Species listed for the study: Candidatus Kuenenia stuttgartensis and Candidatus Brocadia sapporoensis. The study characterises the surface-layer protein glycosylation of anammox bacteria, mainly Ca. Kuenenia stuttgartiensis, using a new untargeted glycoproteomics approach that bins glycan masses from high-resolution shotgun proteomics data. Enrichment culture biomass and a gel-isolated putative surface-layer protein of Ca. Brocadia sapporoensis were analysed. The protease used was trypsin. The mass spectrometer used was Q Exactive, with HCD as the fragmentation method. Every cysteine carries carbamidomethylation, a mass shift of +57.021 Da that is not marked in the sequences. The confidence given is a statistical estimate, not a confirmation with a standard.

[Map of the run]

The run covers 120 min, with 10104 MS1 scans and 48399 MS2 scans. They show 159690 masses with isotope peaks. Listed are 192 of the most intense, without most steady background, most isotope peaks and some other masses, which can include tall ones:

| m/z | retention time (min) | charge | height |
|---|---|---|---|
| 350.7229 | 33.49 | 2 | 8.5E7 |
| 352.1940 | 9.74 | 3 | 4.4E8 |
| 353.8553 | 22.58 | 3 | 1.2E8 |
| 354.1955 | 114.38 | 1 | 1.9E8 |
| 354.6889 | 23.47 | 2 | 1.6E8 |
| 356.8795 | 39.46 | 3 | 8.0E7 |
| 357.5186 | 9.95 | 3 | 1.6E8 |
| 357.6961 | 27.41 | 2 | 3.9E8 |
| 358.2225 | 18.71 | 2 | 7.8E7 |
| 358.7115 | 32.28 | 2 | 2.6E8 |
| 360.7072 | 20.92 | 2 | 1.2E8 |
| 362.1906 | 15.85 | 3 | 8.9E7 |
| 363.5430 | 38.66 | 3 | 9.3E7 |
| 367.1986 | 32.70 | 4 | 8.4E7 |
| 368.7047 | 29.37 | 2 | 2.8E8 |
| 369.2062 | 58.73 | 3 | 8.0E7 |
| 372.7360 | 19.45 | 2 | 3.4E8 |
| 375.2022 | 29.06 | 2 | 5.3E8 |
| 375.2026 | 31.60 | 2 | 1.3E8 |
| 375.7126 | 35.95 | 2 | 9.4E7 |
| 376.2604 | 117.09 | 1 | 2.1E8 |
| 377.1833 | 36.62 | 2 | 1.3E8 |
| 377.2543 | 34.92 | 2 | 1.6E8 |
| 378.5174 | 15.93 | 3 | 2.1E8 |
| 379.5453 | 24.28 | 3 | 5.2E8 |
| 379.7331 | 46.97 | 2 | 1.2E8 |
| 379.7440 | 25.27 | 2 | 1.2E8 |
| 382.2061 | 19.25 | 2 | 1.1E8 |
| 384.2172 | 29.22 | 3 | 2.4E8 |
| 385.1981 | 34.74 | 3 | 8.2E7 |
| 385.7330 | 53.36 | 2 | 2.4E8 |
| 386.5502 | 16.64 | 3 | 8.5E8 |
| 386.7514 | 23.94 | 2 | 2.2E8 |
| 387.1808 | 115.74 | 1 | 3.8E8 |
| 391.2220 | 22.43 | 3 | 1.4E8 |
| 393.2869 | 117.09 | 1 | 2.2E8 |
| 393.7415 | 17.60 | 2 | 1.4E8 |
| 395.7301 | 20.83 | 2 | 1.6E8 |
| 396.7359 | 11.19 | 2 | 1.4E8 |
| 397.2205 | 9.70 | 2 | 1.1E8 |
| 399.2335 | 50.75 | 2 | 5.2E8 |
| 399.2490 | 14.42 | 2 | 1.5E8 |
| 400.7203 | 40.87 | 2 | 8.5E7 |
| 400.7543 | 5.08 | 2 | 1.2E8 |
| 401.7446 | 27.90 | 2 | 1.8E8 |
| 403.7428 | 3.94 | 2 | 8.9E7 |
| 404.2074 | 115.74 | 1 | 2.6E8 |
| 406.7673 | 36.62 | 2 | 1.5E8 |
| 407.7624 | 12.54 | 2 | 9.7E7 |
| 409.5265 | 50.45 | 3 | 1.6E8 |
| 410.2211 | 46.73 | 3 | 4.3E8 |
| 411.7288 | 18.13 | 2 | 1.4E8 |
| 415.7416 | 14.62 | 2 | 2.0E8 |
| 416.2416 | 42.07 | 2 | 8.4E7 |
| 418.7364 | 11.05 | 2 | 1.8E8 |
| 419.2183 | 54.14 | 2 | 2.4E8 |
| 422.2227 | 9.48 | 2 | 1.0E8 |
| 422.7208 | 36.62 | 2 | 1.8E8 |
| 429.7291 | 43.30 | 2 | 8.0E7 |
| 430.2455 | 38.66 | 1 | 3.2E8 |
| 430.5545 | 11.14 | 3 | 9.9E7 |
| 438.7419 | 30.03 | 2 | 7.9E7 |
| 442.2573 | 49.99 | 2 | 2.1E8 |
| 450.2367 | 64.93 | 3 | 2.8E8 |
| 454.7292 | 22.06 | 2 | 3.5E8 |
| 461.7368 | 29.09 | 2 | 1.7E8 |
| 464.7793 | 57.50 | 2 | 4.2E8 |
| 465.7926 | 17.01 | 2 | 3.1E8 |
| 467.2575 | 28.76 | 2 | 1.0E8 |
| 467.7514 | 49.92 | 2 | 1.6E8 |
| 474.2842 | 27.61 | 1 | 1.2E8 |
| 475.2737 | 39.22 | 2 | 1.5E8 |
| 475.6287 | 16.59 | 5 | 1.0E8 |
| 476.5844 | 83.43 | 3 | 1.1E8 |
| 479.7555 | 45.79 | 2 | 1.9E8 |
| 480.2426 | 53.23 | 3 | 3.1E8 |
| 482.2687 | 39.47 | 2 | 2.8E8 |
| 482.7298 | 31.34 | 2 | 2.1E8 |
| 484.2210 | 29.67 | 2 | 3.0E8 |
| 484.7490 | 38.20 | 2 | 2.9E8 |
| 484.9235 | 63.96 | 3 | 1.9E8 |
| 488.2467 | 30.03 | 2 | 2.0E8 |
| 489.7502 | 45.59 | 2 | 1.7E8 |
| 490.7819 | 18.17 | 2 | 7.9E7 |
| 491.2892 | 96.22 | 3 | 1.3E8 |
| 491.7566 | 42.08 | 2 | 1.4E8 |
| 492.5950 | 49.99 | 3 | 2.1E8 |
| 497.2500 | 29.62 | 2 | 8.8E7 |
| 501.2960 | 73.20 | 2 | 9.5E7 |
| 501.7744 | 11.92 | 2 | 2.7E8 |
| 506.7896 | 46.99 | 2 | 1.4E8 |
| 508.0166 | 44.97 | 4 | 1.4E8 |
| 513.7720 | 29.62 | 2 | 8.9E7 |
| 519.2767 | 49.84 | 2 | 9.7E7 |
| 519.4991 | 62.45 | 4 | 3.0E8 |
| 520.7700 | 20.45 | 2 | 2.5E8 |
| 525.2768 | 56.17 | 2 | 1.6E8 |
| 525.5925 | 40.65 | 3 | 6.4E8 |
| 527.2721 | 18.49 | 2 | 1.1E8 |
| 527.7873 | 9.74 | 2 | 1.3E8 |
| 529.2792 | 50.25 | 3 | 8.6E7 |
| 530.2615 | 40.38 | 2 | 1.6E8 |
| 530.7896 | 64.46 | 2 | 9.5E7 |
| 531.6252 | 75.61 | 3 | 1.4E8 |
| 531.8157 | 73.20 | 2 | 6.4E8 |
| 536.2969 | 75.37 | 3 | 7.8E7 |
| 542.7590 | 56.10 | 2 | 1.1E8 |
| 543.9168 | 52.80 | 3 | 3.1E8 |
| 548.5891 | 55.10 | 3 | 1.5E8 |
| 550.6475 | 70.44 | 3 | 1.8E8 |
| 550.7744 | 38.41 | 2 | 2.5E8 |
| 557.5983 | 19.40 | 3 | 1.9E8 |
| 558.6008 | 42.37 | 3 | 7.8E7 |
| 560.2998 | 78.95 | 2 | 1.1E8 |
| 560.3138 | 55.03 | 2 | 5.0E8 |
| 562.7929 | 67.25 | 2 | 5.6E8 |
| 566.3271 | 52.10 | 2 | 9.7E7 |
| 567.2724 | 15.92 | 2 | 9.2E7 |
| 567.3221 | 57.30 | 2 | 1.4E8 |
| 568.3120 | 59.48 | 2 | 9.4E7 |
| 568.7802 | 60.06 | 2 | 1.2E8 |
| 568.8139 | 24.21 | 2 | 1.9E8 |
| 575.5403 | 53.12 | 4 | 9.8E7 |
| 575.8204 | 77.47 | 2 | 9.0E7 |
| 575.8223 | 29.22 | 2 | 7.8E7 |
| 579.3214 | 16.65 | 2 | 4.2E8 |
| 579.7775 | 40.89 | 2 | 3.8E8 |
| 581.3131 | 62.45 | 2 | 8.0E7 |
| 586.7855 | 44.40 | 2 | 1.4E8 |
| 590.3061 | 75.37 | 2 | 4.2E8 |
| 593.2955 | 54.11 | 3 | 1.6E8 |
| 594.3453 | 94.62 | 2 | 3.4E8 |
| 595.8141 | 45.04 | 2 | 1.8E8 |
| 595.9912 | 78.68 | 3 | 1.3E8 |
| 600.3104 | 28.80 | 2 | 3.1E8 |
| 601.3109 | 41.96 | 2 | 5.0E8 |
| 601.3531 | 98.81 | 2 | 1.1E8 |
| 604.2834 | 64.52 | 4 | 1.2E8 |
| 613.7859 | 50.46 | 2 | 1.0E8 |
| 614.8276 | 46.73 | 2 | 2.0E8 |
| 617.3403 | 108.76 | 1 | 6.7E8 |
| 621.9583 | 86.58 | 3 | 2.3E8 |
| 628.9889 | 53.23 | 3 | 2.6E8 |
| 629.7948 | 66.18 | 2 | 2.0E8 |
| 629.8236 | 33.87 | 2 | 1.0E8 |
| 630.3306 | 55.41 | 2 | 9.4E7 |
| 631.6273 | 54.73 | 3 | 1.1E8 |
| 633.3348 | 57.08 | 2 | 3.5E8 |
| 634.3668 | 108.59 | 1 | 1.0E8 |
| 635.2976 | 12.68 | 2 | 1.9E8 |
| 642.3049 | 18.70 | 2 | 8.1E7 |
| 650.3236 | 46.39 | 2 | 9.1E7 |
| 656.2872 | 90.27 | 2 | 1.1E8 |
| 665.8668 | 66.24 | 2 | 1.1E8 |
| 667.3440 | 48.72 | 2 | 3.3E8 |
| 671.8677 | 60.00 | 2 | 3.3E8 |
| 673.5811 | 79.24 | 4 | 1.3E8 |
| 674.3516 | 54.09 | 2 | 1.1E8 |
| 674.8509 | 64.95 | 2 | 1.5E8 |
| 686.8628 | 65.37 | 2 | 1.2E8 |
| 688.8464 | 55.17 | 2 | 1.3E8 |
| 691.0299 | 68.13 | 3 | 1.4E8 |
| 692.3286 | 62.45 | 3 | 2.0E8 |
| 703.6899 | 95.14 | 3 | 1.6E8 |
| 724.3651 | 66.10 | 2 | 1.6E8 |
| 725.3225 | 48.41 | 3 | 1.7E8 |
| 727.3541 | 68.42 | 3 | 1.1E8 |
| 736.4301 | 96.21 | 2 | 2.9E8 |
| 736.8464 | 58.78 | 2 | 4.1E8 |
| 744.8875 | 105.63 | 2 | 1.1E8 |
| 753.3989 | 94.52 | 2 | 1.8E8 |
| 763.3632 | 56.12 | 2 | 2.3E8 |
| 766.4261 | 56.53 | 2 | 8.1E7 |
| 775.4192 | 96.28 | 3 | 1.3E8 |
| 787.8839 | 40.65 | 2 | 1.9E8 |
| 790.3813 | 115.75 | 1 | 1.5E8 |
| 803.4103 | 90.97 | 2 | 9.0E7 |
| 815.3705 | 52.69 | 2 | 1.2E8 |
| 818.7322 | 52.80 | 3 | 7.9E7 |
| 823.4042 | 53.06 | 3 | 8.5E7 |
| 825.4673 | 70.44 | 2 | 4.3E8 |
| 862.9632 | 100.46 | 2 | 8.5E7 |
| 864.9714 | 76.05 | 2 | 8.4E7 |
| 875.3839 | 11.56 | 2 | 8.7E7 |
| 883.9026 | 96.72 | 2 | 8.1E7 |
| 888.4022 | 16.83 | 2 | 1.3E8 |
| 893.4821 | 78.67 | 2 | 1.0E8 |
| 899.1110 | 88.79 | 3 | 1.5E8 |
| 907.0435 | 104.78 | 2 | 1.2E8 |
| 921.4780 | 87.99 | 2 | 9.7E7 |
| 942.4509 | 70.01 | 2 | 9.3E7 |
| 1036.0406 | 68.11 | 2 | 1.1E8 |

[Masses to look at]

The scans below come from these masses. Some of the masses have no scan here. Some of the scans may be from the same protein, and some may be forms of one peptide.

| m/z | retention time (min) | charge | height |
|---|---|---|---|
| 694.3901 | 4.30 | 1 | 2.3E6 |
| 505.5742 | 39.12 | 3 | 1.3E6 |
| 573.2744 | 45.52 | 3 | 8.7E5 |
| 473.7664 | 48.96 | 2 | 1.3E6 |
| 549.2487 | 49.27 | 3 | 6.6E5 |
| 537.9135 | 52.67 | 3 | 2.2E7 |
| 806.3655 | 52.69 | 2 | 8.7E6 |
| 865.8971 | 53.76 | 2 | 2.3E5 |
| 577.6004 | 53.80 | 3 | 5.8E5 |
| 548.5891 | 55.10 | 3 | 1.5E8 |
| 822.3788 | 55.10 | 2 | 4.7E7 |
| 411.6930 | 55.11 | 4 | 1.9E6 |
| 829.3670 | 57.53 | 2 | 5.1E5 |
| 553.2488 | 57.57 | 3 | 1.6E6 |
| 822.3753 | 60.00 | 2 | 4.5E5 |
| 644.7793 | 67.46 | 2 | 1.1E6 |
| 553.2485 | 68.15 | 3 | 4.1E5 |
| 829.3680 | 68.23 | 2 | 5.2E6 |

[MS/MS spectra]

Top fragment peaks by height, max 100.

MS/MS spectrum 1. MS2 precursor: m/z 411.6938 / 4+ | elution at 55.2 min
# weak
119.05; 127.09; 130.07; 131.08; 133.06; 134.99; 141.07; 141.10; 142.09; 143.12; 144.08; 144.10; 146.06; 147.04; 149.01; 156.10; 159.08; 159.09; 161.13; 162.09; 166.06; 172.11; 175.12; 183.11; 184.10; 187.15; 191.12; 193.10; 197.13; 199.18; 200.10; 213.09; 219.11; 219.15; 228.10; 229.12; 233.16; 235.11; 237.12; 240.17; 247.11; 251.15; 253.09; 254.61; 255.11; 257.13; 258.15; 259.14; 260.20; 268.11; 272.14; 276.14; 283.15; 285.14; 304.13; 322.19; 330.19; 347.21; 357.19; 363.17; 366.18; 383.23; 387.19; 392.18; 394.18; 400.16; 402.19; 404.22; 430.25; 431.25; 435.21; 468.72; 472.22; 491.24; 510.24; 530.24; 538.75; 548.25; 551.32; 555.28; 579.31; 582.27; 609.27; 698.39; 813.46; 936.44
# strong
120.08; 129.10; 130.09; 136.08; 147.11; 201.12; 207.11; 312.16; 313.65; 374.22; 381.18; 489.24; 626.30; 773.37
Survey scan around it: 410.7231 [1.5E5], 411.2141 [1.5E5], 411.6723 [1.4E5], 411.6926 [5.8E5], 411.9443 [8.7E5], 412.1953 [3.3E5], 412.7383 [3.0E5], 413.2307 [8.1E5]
Call: DIYASGTYFHDGGAR[+14.0157], probability 0.75
Identified fragments:
374.22: y4+
489.24: y5+
626.30: y6+
313.65: y6++
773.37: y7+
387.19: y7++
936.44: y8+
468.72: y8++
229.12: b2+
392.18: b3+
172.11: y1-NH3+
357.19: y4-NH3+
472.22: y5-NH3+
609.27: y6-NH3+
538.75: y10-H2O++
201.12: a2+
131.08: int. AS-CO
141.07: int. AS-H2O
159.08: int. AS
207.11: int. YA-CO
235.11: int. YA
253.09: int. HD
285.14: int. FH
400.16: int. FHD
120.08: immonium F
136.08: immonium Y

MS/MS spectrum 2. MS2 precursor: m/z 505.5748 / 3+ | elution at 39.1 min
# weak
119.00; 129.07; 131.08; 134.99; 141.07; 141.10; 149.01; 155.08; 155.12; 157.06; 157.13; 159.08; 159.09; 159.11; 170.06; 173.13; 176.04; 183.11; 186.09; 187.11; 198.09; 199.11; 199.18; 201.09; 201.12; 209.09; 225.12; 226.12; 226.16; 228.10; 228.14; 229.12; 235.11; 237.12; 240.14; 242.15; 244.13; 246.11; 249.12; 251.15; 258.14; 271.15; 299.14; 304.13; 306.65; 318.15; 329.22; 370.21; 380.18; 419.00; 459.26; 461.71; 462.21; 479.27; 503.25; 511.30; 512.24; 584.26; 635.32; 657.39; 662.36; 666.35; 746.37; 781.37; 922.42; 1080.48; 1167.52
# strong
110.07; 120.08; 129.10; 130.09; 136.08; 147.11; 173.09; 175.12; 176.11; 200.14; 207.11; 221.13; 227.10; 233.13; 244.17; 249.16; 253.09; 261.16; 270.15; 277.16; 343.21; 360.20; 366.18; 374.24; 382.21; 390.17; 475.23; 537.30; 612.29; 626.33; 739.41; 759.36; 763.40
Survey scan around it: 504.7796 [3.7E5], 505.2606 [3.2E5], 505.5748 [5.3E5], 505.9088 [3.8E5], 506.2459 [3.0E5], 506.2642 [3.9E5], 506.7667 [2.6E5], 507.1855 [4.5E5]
Call: IYASGTYFHDGGAR, probability 0.99
Identified fragments:
175.12: y1+
360.20: y4+
475.23: y5+
612.29: y6+
306.65: y6++
759.36: y7+
380.18: y7++
922.42: y8+
461.71: y8++
512.24: y9++
1167.52: y11+
584.26: y11++
277.16: b2+
249.16: a2+
228.10: int. SGT-H2O
246.11: int. SGT
110.07: immonium H
120.08: immonium F
136.08: immonium Y

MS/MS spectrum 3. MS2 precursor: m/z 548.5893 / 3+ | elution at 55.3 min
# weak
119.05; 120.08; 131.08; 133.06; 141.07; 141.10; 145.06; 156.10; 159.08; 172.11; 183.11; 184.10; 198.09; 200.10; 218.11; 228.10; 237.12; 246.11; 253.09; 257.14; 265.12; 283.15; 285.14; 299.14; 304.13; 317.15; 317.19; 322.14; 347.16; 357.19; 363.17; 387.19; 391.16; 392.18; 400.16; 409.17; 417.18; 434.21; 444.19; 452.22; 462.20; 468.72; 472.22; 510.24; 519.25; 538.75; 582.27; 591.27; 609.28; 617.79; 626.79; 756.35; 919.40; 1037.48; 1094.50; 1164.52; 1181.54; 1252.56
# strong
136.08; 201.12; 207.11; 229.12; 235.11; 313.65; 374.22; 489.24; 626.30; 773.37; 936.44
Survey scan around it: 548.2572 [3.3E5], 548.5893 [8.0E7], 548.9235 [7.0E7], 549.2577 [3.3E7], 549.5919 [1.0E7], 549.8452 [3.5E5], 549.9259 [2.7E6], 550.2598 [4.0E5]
Call: DIYASGTYFHDGGAR[+14.0157], probability 0.90
Identified fragments:
317.19: y3+
374.22: y4+
489.24: y5+
626.30: y6+
313.65: y6++
773.37: y7+
387.19: y7++
936.44: y8+
468.72: y8++
1037.48: y9+
519.25: y9++
1094.50: y10+
1181.54: y11+
591.27: y11++
626.79: y12++
229.12: b2+
392.18: b3+
172.11: y1-NH3+
357.19: y4-NH3+
472.22: y5-NH3+
609.28: y6-NH3+
756.35: y7-NH3+
919.40: y8-NH3+
510.24: y9-H2O++
538.75: y10-H2O++
582.27: y11-H2O++
617.79: y12-H2O++
201.12: a2+
131.08: int. AS-CO
141.07: int. AS-H2O
145.06: int. SG
159.08: int. AS
207.11: int. YA-CO
228.10: int. SGT-H2O
235.11: int. YA
237.12: int. TY-CO
246.11: int. SGT
253.09: int. HD
257.14: int. FH-CO
265.12: int. TY
285.14: int. FH
304.13: int. YAS-H2O
317.15: int. ASGT
322.14: int. YAS
400.16: int. FHD
409.17: int. SGTY
120.08: immonium F
136.08: immonium Y

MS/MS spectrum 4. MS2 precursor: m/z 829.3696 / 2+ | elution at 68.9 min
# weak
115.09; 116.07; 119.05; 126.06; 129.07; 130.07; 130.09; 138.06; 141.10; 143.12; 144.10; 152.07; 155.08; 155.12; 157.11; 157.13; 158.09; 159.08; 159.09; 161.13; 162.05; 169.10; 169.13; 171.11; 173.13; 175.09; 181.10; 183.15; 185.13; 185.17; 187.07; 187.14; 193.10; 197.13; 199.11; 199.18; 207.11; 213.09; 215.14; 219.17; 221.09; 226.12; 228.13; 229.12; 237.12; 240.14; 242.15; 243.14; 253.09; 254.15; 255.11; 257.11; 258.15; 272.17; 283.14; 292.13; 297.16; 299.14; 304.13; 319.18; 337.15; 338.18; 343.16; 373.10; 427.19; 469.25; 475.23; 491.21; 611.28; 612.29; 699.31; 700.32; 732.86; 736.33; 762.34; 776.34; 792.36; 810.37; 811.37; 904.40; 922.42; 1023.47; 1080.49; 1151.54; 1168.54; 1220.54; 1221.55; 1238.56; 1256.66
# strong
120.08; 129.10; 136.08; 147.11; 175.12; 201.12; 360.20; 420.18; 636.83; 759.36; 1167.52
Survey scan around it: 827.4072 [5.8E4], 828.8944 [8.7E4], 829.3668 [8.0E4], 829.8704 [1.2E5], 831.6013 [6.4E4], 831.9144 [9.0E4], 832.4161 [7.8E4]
Relative to scan 2, the neutral mass is about 143.02 Da heavier. The peaks in common include that scan's y1+, y4+, y5+, y6+, y7+, y8+ and y11+. Shifted by that mass: that scan's b2+ to 420.18 (b3+ here).
Call: [+27.9949]-DIYASGTYFHDGGAR, probability 0.85
Identified fragments:
175.12: y1+
360.20: y4+
475.23: y5+
612.29: y6+
759.36: y7+
922.42: y8+
1023.47: y9+
1080.49: y10+
1167.52: y11+
1238.56: y12+
257.11: b2+
420.18: b3+
491.21: b4+
736.33: b7+
157.11: y1-H2O+
158.09: y1-NH3+
904.40: y8-H2O+
1220.54: y12-H2O+
229.12: a2+
129.07: int. GA
159.08: int. AS
253.09: int. HD
120.08: immonium F
136.08: immonium Y
1221.55: y12-H2O+ isotope

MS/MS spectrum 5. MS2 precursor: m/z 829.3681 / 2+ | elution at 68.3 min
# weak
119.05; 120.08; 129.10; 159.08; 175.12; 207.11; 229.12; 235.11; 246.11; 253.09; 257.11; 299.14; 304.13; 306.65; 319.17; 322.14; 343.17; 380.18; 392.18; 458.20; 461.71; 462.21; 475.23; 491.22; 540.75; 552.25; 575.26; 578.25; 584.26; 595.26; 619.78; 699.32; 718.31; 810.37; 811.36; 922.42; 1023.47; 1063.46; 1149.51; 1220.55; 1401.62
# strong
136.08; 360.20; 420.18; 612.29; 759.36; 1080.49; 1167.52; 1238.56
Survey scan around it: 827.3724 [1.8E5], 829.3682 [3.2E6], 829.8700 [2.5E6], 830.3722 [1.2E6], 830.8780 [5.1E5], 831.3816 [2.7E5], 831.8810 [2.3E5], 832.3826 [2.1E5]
Same precursor as scan 4. Recurring here: scan 4's y5+, y6+, y7+, y8+, y9+, y10+, y11+ and y12+.
Call: [+27.9949]-DIYASGTYFHDGGAR, probability 0.90
Identified fragments:
175.12: y1+
360.20: y4+
475.23: y5+
612.29: y6+
759.36: y7+
380.18: y7++
922.42: y8+
461.71: y8++
1023.47: y9+
1080.49: y10+
540.75: y10++
1167.52: y11+
584.26: y11++
1238.56: y12+
619.78: y12++
1401.62: y13+
257.11: b2+
420.18: b3+
491.22: b4+
578.25: b5+
343.17: y4-NH3+
458.20: y5-NH3+
595.26: y6-NH3+
1063.46: y10-NH3+
1149.51: y11-H2O+
575.26: y11-H2O++
1220.55: y12-H2O+
718.31: b7-H2O+
229.12: a2+
392.18: a3+
159.08: int. AS
207.11: int. YA-CO
235.11: int. YA
246.11: int. SGT
253.09: int. HD
304.13: int. YAS-H2O
322.14: int. YAS
120.08: immonium F
136.08: immonium Y

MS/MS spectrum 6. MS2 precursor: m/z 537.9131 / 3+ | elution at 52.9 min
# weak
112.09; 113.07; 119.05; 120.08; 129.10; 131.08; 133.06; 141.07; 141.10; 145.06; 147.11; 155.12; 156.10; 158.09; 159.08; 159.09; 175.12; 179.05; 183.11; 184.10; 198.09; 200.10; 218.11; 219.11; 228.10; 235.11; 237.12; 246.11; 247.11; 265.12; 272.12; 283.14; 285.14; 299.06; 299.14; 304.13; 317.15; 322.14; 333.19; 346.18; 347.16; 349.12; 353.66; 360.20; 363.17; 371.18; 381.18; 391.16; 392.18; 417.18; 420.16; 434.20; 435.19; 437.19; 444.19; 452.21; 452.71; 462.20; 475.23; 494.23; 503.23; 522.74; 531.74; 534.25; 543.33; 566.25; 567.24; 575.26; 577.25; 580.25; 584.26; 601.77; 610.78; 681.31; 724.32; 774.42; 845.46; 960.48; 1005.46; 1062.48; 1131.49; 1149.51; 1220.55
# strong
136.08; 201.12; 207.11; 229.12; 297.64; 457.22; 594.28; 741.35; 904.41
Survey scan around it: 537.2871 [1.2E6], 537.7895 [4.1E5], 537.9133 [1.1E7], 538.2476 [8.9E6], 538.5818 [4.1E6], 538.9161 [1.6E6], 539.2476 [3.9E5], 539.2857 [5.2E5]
Call: unassigned

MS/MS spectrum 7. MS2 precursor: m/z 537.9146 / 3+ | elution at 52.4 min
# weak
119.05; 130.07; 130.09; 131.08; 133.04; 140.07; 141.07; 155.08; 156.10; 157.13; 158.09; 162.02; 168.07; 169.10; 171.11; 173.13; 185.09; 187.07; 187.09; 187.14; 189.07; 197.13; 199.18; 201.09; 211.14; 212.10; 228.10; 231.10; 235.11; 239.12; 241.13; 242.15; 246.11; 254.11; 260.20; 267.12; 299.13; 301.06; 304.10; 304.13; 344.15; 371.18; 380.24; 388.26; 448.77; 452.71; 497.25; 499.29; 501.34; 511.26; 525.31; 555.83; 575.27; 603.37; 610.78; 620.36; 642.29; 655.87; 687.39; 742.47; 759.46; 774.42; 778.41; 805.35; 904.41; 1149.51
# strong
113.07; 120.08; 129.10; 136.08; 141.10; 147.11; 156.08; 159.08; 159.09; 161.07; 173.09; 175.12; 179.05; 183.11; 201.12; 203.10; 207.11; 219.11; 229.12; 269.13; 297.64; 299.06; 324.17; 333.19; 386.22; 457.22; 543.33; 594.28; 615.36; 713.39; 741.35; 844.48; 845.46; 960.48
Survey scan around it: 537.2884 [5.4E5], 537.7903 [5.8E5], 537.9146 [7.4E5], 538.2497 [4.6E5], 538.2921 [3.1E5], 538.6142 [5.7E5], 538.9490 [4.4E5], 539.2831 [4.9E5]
Compared with scan 3, the neutral mass is about 32.02 Da lighter. Shared peaks include that scan's b2+. Moved by the same mass, divided by the ion's charge: scan 3's y5+ to 457.22, y6+ to 594.28, y6++ to 297.64, y7+ to 741.35, y7++ to 371.18.
Call: DIYASGTYFHD[-18.0106]GGAR, probability 0.85
Identified fragments:
175.12: y1+
457.22: y5+
594.28: y6+
297.64: y6++
741.35: y7+
371.18: y7++
904.41: y8+
452.71: y8++
1149.51: y11+
610.78: y12++
229.12: b2+
158.09: y1-NH3+
201.12: a2+
228.10: int. SGT-H2O
246.11: int. SGT
120.08: immonium F
136.08: immonium Y

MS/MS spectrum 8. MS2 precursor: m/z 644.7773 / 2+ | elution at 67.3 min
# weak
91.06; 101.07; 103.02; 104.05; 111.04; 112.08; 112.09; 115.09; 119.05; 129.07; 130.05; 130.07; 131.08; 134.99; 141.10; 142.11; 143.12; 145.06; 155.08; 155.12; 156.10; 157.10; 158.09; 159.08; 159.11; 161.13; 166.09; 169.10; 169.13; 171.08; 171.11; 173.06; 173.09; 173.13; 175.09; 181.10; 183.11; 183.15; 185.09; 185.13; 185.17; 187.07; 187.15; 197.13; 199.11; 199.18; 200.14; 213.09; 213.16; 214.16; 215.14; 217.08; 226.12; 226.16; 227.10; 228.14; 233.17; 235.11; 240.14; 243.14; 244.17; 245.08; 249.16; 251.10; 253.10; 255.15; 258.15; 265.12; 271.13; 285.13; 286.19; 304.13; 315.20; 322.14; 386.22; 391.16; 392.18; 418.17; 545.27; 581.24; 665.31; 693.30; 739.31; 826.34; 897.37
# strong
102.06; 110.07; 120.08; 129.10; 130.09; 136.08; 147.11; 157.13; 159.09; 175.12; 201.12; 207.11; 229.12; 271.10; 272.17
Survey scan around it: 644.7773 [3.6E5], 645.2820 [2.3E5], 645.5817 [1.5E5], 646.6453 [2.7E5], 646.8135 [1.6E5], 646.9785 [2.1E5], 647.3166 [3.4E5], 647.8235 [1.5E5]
Against scan 7, this peptide measures about 323.18 Da lighter. Shared peaks include that scan's b2+. Shifted by that mass: that scan's y7+ to 418.17 (y3+ here), y8+ to 581.24 (y4+ here), y11+ to 826.34 (y7+ here).
Call: DIYASGTYFHD, probability 0.98
Identified fragments:
271.10: y2+
418.17: y3+
581.24: y4+
739.31: y6+
826.34: y7+
897.37: y8+
229.12: b2+
392.18: b3+
253.10: y2-H2O+
201.12: a2+
131.08: int. AS-CO
145.06: int. SG
159.08: int. AS
207.11: int. YA-CO
235.11: int. YA
265.12: int. TY
285.13: int. FH
304.13: int. YAS-H2O
322.14: int. YAS
110.07: immonium H
120.08: immonium F
136.08: immonium Y

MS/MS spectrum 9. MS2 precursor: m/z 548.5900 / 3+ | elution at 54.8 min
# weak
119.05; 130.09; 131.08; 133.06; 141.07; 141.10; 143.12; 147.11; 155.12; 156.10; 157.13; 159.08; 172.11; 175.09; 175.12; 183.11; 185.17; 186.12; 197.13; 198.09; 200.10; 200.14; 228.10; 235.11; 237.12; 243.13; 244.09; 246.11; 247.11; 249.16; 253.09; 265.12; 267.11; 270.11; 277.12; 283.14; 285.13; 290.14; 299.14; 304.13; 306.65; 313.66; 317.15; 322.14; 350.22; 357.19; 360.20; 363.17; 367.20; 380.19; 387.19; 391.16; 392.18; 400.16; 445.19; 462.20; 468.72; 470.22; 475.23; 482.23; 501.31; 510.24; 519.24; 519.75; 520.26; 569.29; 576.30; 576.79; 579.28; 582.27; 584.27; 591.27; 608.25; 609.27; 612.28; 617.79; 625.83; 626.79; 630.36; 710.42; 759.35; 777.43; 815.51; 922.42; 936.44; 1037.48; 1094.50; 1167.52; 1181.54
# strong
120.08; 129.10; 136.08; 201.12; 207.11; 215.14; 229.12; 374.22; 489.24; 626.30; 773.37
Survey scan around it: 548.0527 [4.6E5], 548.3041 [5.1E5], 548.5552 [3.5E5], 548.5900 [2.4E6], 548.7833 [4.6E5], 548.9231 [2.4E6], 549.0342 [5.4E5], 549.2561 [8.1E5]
Call: unknown

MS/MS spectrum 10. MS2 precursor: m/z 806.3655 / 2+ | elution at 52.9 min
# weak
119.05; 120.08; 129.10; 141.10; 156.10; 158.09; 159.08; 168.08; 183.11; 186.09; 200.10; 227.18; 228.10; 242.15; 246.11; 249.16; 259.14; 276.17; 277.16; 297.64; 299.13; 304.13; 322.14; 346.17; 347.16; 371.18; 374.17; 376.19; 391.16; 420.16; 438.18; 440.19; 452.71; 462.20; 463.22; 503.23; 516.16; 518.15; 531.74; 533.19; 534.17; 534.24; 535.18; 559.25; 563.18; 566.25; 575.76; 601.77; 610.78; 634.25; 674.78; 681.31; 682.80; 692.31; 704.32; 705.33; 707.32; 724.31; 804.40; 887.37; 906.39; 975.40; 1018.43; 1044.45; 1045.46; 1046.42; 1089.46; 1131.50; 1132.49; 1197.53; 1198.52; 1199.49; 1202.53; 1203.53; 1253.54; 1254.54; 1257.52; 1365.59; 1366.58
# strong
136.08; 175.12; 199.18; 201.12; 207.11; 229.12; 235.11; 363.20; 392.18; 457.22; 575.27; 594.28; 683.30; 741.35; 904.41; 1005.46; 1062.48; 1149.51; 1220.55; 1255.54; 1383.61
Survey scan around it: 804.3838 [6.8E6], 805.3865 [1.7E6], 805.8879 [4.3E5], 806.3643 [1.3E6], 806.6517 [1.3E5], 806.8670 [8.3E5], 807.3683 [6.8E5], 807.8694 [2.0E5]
Same neutral mass as scan 7, in a different charge state and at about the same time. Recurring here: that scan's y5+, y6+, y7+, y7++, y8+, y8++, y11+ and y12++.
Call: DIYASGTYFHD[-18.0106]GGAR, probability 0.85
Identified fragments:
175.12: y1+
457.22: y5+
594.28: y6+
741.35: y7+
371.18: y7++
904.41: y8+
452.71: y8++
1005.46: y9+
503.23: y9++
1062.48: y10+
531.74: y10++
1149.51: y11+
1220.55: y12+
610.78: y12++
1383.61: y13+
692.31: y13++
229.12: b2+
392.18: b3+
463.22: b4+
1366.58: b13+
158.09: y1-NH3+
440.19: y5-NH3+
1045.46: y10-NH3+
1131.50: y11-H2O+
1132.49: y11-NH3+
566.25: y11-H2O++
1202.53: y12-H2O+
1203.53: y12-NH3+
601.77: y12-H2O++
683.30: y13-H2O++
374.17: b3-H2O+
674.78: b13-H2O++
201.12: a2+
159.08: int. AS
186.09: int. GGA
207.11: int. YA-CO
228.10: int. SGT-H2O
235.11: int. YA
246.11: int. SGT
249.16: int. IY-CO
277.16: int. IY
304.13: int. YAS-H2O
322.14: int. YAS
120.08: immonium F
136.08: immonium Y

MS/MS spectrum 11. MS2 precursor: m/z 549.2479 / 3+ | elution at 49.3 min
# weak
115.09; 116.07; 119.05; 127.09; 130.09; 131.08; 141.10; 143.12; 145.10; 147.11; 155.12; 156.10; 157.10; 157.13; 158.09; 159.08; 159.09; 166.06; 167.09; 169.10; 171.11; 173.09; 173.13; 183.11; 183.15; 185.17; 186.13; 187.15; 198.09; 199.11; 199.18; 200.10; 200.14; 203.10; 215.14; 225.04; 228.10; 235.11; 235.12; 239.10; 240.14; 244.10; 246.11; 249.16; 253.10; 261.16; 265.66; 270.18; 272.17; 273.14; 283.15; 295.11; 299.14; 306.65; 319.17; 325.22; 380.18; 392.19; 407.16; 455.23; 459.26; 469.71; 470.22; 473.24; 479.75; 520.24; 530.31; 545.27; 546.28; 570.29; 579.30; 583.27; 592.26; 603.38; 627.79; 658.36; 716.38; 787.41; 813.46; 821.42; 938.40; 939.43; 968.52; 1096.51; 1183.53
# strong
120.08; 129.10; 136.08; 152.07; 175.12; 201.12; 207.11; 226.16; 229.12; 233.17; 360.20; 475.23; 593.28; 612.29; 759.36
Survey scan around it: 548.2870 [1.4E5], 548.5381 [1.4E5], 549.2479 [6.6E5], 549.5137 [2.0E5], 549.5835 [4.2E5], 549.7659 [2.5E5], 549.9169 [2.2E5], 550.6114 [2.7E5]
Call: none found

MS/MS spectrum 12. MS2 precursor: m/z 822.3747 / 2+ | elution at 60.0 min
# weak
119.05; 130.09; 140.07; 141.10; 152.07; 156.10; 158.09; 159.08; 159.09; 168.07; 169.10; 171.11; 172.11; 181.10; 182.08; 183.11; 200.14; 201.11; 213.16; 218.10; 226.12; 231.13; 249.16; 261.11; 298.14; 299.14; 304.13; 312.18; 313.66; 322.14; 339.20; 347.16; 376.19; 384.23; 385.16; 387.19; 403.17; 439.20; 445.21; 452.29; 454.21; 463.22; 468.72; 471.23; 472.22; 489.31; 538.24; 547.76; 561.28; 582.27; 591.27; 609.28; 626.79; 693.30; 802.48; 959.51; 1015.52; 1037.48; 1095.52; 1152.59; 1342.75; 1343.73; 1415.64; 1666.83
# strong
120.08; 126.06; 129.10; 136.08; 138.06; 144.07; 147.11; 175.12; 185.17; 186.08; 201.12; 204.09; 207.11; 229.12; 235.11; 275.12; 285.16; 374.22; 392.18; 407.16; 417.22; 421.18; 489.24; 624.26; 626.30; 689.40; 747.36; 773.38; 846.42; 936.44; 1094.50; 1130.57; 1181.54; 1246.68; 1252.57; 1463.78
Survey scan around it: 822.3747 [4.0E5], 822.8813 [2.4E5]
Call: DIYASGTYFHDGGAR[+14.0157], probability 0.20; else DIYASGTYFHD[+14.0157]GGAR, probability 0.10
Identified fragments (best match):
374.22: y4+
489.24: y5+
626.30: y6+
773.38: y7+
387.19: y7++
936.44: y8+
468.72: y8++
1037.48: y9+
1094.50: y10+
547.76: y10++
1181.54: y11+
591.27: y11++
1252.57: y12+
626.79: y12++
1415.64: y13+
229.12: b2+
392.18: b3+
463.22: b4+
172.11: y1-NH3+
471.23: y5-H2O+
472.22: y5-NH3+
609.28: y6-NH3+
582.27: y11-H2O++
445.21: b4-H2O+
201.12: a2+
159.08: int. AS
207.11: int. YA-CO
235.11: int. YA
304.13: int. YAS-H2O
322.14: int. YAS
120.08: immonium F
136.08: immonium Y

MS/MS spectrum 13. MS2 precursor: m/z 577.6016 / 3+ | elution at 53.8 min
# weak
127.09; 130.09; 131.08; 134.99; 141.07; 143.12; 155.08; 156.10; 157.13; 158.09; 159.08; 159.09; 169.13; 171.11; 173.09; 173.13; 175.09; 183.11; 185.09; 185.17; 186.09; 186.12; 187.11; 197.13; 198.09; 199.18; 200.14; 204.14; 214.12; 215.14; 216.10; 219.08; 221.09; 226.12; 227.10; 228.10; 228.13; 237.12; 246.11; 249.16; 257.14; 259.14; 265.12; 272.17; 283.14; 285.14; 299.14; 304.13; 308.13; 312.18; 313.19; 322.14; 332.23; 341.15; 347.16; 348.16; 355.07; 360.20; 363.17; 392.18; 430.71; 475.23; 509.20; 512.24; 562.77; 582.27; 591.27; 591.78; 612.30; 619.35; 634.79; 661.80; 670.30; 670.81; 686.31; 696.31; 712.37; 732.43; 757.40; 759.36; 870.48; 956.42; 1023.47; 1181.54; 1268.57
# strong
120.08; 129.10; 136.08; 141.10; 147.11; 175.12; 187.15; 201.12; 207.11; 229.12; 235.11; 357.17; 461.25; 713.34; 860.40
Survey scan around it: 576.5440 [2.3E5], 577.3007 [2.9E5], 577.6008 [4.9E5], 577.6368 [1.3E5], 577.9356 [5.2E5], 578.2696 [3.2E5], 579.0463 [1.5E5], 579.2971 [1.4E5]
Compared with scan 8, this peptide measures about 442.24 Da heavier. Recurring here: that scan's b2+ and b3+. Moved by the same mass: that scan's y2+ to 713.34 (y7+ here), y3+ to 860.40 (y8+ here), y4+ to 1023.47 (y9+ here), y6+ to 1181.54 (y11+ here), y7+ to 1268.57 (y12+ here).
Call: DIYASGTYFHDGGART, probability 0.99
Identified fragments:
461.25: y5+
713.34: y7+
357.17: y7++
860.40: y8+
430.71: y8++
1023.47: y9+
512.24: y9++
562.77: y10++
1181.54: y11+
591.27: y11++
1268.57: y12+
634.79: y12++
670.30: y13++
229.12: b2+
392.18: b3+
259.14: y2-NH3+
696.31: y7-NH3+
582.27: y11-H2O++
661.80: y13-NH3++
201.12: a2+
131.08: int. AS-CO
141.07: int. AS-H2O
159.08: int. AS
186.09: int. GGA
198.09: int. ASG-H2O
207.11: int. YA-CO
216.10: int. ASG
228.10: int. SGT-H2O
235.11: int. YA
237.12: int. TY-CO
246.11: int. SGT
257.14: int. FH-CO
265.12: int. TY
285.14: int. FH
304.13: int. YAS-H2O
322.14: int. YAS
120.08: immonium F
136.08: immonium Y

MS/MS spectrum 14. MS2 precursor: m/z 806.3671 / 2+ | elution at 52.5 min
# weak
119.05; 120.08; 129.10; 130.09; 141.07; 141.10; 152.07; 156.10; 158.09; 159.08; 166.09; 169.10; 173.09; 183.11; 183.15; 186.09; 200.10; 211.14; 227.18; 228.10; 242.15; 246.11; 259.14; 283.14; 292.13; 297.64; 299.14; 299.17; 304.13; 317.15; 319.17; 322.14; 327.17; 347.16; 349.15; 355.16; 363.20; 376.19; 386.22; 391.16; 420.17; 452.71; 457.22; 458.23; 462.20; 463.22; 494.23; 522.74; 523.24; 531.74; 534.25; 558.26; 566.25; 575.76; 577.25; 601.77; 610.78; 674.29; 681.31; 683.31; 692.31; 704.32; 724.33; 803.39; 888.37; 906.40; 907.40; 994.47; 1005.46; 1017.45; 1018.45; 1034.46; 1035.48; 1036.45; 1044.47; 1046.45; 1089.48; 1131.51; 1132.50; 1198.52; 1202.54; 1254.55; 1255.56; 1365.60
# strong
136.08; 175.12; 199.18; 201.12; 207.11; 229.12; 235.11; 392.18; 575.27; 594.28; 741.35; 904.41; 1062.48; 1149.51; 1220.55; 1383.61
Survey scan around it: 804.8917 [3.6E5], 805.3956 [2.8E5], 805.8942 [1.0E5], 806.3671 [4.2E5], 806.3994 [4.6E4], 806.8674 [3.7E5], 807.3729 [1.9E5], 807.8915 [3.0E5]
The same neutral mass as scan 7, in a different charge state and at about the same time. Shared peaks include that scan's y1+, y5+, y6+, y7+, y8+, y8++, y11+ and y12++.
Call: DIYASGTYFHD[-18.0106]GGAR, probability 0.85
Identified fragments:
175.12: y1+
457.22: y5+
594.28: y6+
741.35: y7+
904.41: y8+
452.71: y8++
1005.46: y9+
1062.48: y10+
531.74: y10++
1149.51: y11+
1220.55: y12+
610.78: y12++
1383.61: y13+
692.31: y13++
229.12: b2+
392.18: b3+
463.22: b4+
1018.45: b9+
158.09: y1-NH3+
577.25: y6-NH3+
724.33: y7-NH3+
494.23: y9-H2O++
1044.47: y10-H2O+
522.74: y10-H2O++
523.24: y10-NH3++
1131.51: y11-H2O+
1132.50: y11-NH3+
566.25: y11-H2O++
1202.54: y12-H2O+
601.77: y12-H2O++
1365.60: y13-H2O+
683.31: y13-H2O++
201.12: a2+
141.07: int. AS-H2O
159.08: int. AS
186.09: int. GGA
207.11: int. YA-CO
228.10: int. SGT-H2O
235.11: int. YA
246.11: int. SGT
304.13: int. YAS-H2O
317.15: int. ASGT
322.14: int. YAS
120.08: immonium F
136.08: immonium Y

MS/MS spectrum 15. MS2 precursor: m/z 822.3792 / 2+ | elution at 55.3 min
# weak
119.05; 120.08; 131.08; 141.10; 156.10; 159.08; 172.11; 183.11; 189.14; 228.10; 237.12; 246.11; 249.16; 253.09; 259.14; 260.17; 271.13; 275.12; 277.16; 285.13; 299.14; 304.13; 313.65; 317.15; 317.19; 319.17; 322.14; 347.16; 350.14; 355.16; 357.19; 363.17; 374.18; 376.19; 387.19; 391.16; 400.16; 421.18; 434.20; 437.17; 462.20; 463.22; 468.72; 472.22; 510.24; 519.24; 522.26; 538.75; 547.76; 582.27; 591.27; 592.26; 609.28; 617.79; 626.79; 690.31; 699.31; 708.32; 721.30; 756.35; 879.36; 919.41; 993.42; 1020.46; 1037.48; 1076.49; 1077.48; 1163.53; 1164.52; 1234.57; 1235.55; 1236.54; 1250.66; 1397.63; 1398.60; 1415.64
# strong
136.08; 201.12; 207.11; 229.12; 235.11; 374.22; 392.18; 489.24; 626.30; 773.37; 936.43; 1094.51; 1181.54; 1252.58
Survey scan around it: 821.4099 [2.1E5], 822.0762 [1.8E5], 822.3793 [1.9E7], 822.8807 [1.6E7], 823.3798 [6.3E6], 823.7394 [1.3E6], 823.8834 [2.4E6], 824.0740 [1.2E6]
Same neutral mass as scan 3, in a different charge state and at about the same time. Shared peaks include scan 3's y8+, y8++, y9+, y9++, y10+, y11+, y11++ and y12++.
Call: DIYASGTYFHDGGAR[+14.0157], probability 0.90
Identified fragments:
189.14: y1+
260.17: y2+
317.19: y3+
374.22: y4+
489.24: y5+
626.30: y6+
773.37: y7+
387.19: y7++
936.43: y8+
468.72: y8++
1037.48: y9+
519.24: y9++
1094.51: y10+
547.76: y10++
1181.54: y11+
591.27: y11++
1252.58: y12+
626.79: y12++
1415.64: y13+
229.12: b2+
392.18: b3+
463.22: b4+
708.32: b7+
172.11: y1-NH3+
357.19: y4-NH3+
472.22: y5-NH3+
609.28: y6-NH3+
756.35: y7-NH3+
919.41: y8-NH3+
1020.46: y9-NH3+
510.24: y9-H2O++
1076.49: y10-H2O+
1077.48: y10-NH3+
538.75: y10-H2O++
1163.53: y11-H2O+
1164.52: y11-NH3+
582.27: y11-H2O++
1234.57: y12-H2O+
1235.55: y12-NH3+
617.79: y12-H2O++
1397.63: y13-H2O+
1398.60: y13-NH3+
699.31: y13-H2O++
374.18: b3-H2O+
690.31: b7-H2O+
201.12: a2+
131.08: int. AS-CO
159.08: int. AS
207.11: int. YA-CO
228.10: int. SGT-H2O
235.11: int. YA
246.11: int. SGT
249.16: int. IY-CO
253.09: int. HD
277.16: int. IY
285.13: int. FH
304.13: int. YAS-H2O
317.15: int. ASGT
322.14: int. YAS
400.16: int. FHD
120.08: immonium F
136.08: immonium Y

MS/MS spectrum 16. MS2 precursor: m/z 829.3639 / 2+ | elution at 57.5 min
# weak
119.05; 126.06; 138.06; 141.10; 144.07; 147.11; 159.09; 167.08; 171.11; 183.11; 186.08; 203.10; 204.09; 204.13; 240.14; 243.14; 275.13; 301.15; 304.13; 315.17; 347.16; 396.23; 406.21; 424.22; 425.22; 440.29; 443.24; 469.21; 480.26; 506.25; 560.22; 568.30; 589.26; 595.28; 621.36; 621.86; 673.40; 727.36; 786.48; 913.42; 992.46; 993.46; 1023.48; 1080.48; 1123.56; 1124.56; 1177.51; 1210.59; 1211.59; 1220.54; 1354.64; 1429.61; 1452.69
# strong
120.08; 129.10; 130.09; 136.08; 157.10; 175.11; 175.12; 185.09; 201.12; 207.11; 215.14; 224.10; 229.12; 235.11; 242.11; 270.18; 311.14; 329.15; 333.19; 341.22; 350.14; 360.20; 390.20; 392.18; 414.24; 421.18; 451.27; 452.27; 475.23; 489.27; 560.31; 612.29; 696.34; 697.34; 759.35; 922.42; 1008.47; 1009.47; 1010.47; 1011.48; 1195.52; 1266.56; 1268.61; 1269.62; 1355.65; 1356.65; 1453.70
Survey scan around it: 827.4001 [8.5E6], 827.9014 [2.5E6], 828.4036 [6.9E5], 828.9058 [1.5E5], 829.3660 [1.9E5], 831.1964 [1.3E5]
Same precursor as scan 5, but 11 min earlier. A modification may sit on another residue here, which would move the fragments between the two sites. The peaks in common include that scan's y1+, y4+, y5+, y6+, y7+, y8+, y9+ and y10+.
Call: DIYAS[+27.9949]GTYFHDGGAR, probability 0.90
Identified fragments:
175.12: y1+
360.20: y4+
475.23: y5+
612.29: y6+
759.35: y7+
922.42: y8+
1023.48: y9+
1080.48: y10+
1195.52: y11+
1266.56: y12+
1429.61: y13+
229.12: b2+
392.18: b3+
1177.51: y11-H2O+
589.26: y11-H2O++
201.12: a2+
350.14: int. YAS[+27.9949]
469.21: int. GTYF
120.08: immonium F
136.08: immonium Y

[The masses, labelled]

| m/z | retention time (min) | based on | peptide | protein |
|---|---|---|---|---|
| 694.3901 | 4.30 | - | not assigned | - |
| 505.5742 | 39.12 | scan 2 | IYASGTYFHDGGAR | kuste2860 |
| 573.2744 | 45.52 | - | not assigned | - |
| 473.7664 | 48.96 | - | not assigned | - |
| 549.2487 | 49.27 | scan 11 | not assigned | - |
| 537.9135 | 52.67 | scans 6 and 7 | DIYASGTYFHD[-18.0106]GGAR | kuste2860 |
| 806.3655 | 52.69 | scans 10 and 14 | DIYASGTYFHD[-18.0106]GGAR | kuste2860 |
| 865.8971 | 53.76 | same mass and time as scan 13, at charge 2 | DIYASGTYFHDGGART | kuste2860 |
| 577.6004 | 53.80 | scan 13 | DIYASGTYFHDGGART | kuste2860 |
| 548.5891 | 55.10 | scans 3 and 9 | DIYASGTYFHDGGAR[+14.0157] | kuste2860 |
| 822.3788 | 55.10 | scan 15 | DIYASGTYFHDGGAR[+14.0157] | kuste2860 |
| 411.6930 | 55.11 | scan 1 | DIYASGTYFHDGGAR[+14.0157] (uncertain) | kuste2860, if the peptide is right |
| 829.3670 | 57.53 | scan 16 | DIYAS[+27.9949]GTYFHDGGAR | kuste2860 |
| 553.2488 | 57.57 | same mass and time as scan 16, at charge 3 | DIYAS[+27.9949]GTYFHDGGAR | kuste2860 |
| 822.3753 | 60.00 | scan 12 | DIYASGTYFHDGGAR[+14.0157] (only a guess) | kuste2860, if the peptide is right |
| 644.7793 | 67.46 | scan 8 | DIYASGTYFHD | kuste2860 |
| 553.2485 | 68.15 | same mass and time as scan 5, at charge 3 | [+27.9949]-DIYASGTYFHDGGAR | kuste2860 |
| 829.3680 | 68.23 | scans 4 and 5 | [+27.9949]-DIYASGTYFHDGGAR | kuste2860 |

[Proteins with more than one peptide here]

- Scans 2, 3, 4, 5, 7, 8, 10, 13, 14, 15 and 16: 4 peptides of Hydrazine synthase subunit gamma (kuste2860, Q1Q0T3, Kuenenia stuttgartiensis). These scans cover residues 302-317 of its 353 residues. Scans 1 and 12 may belong here too.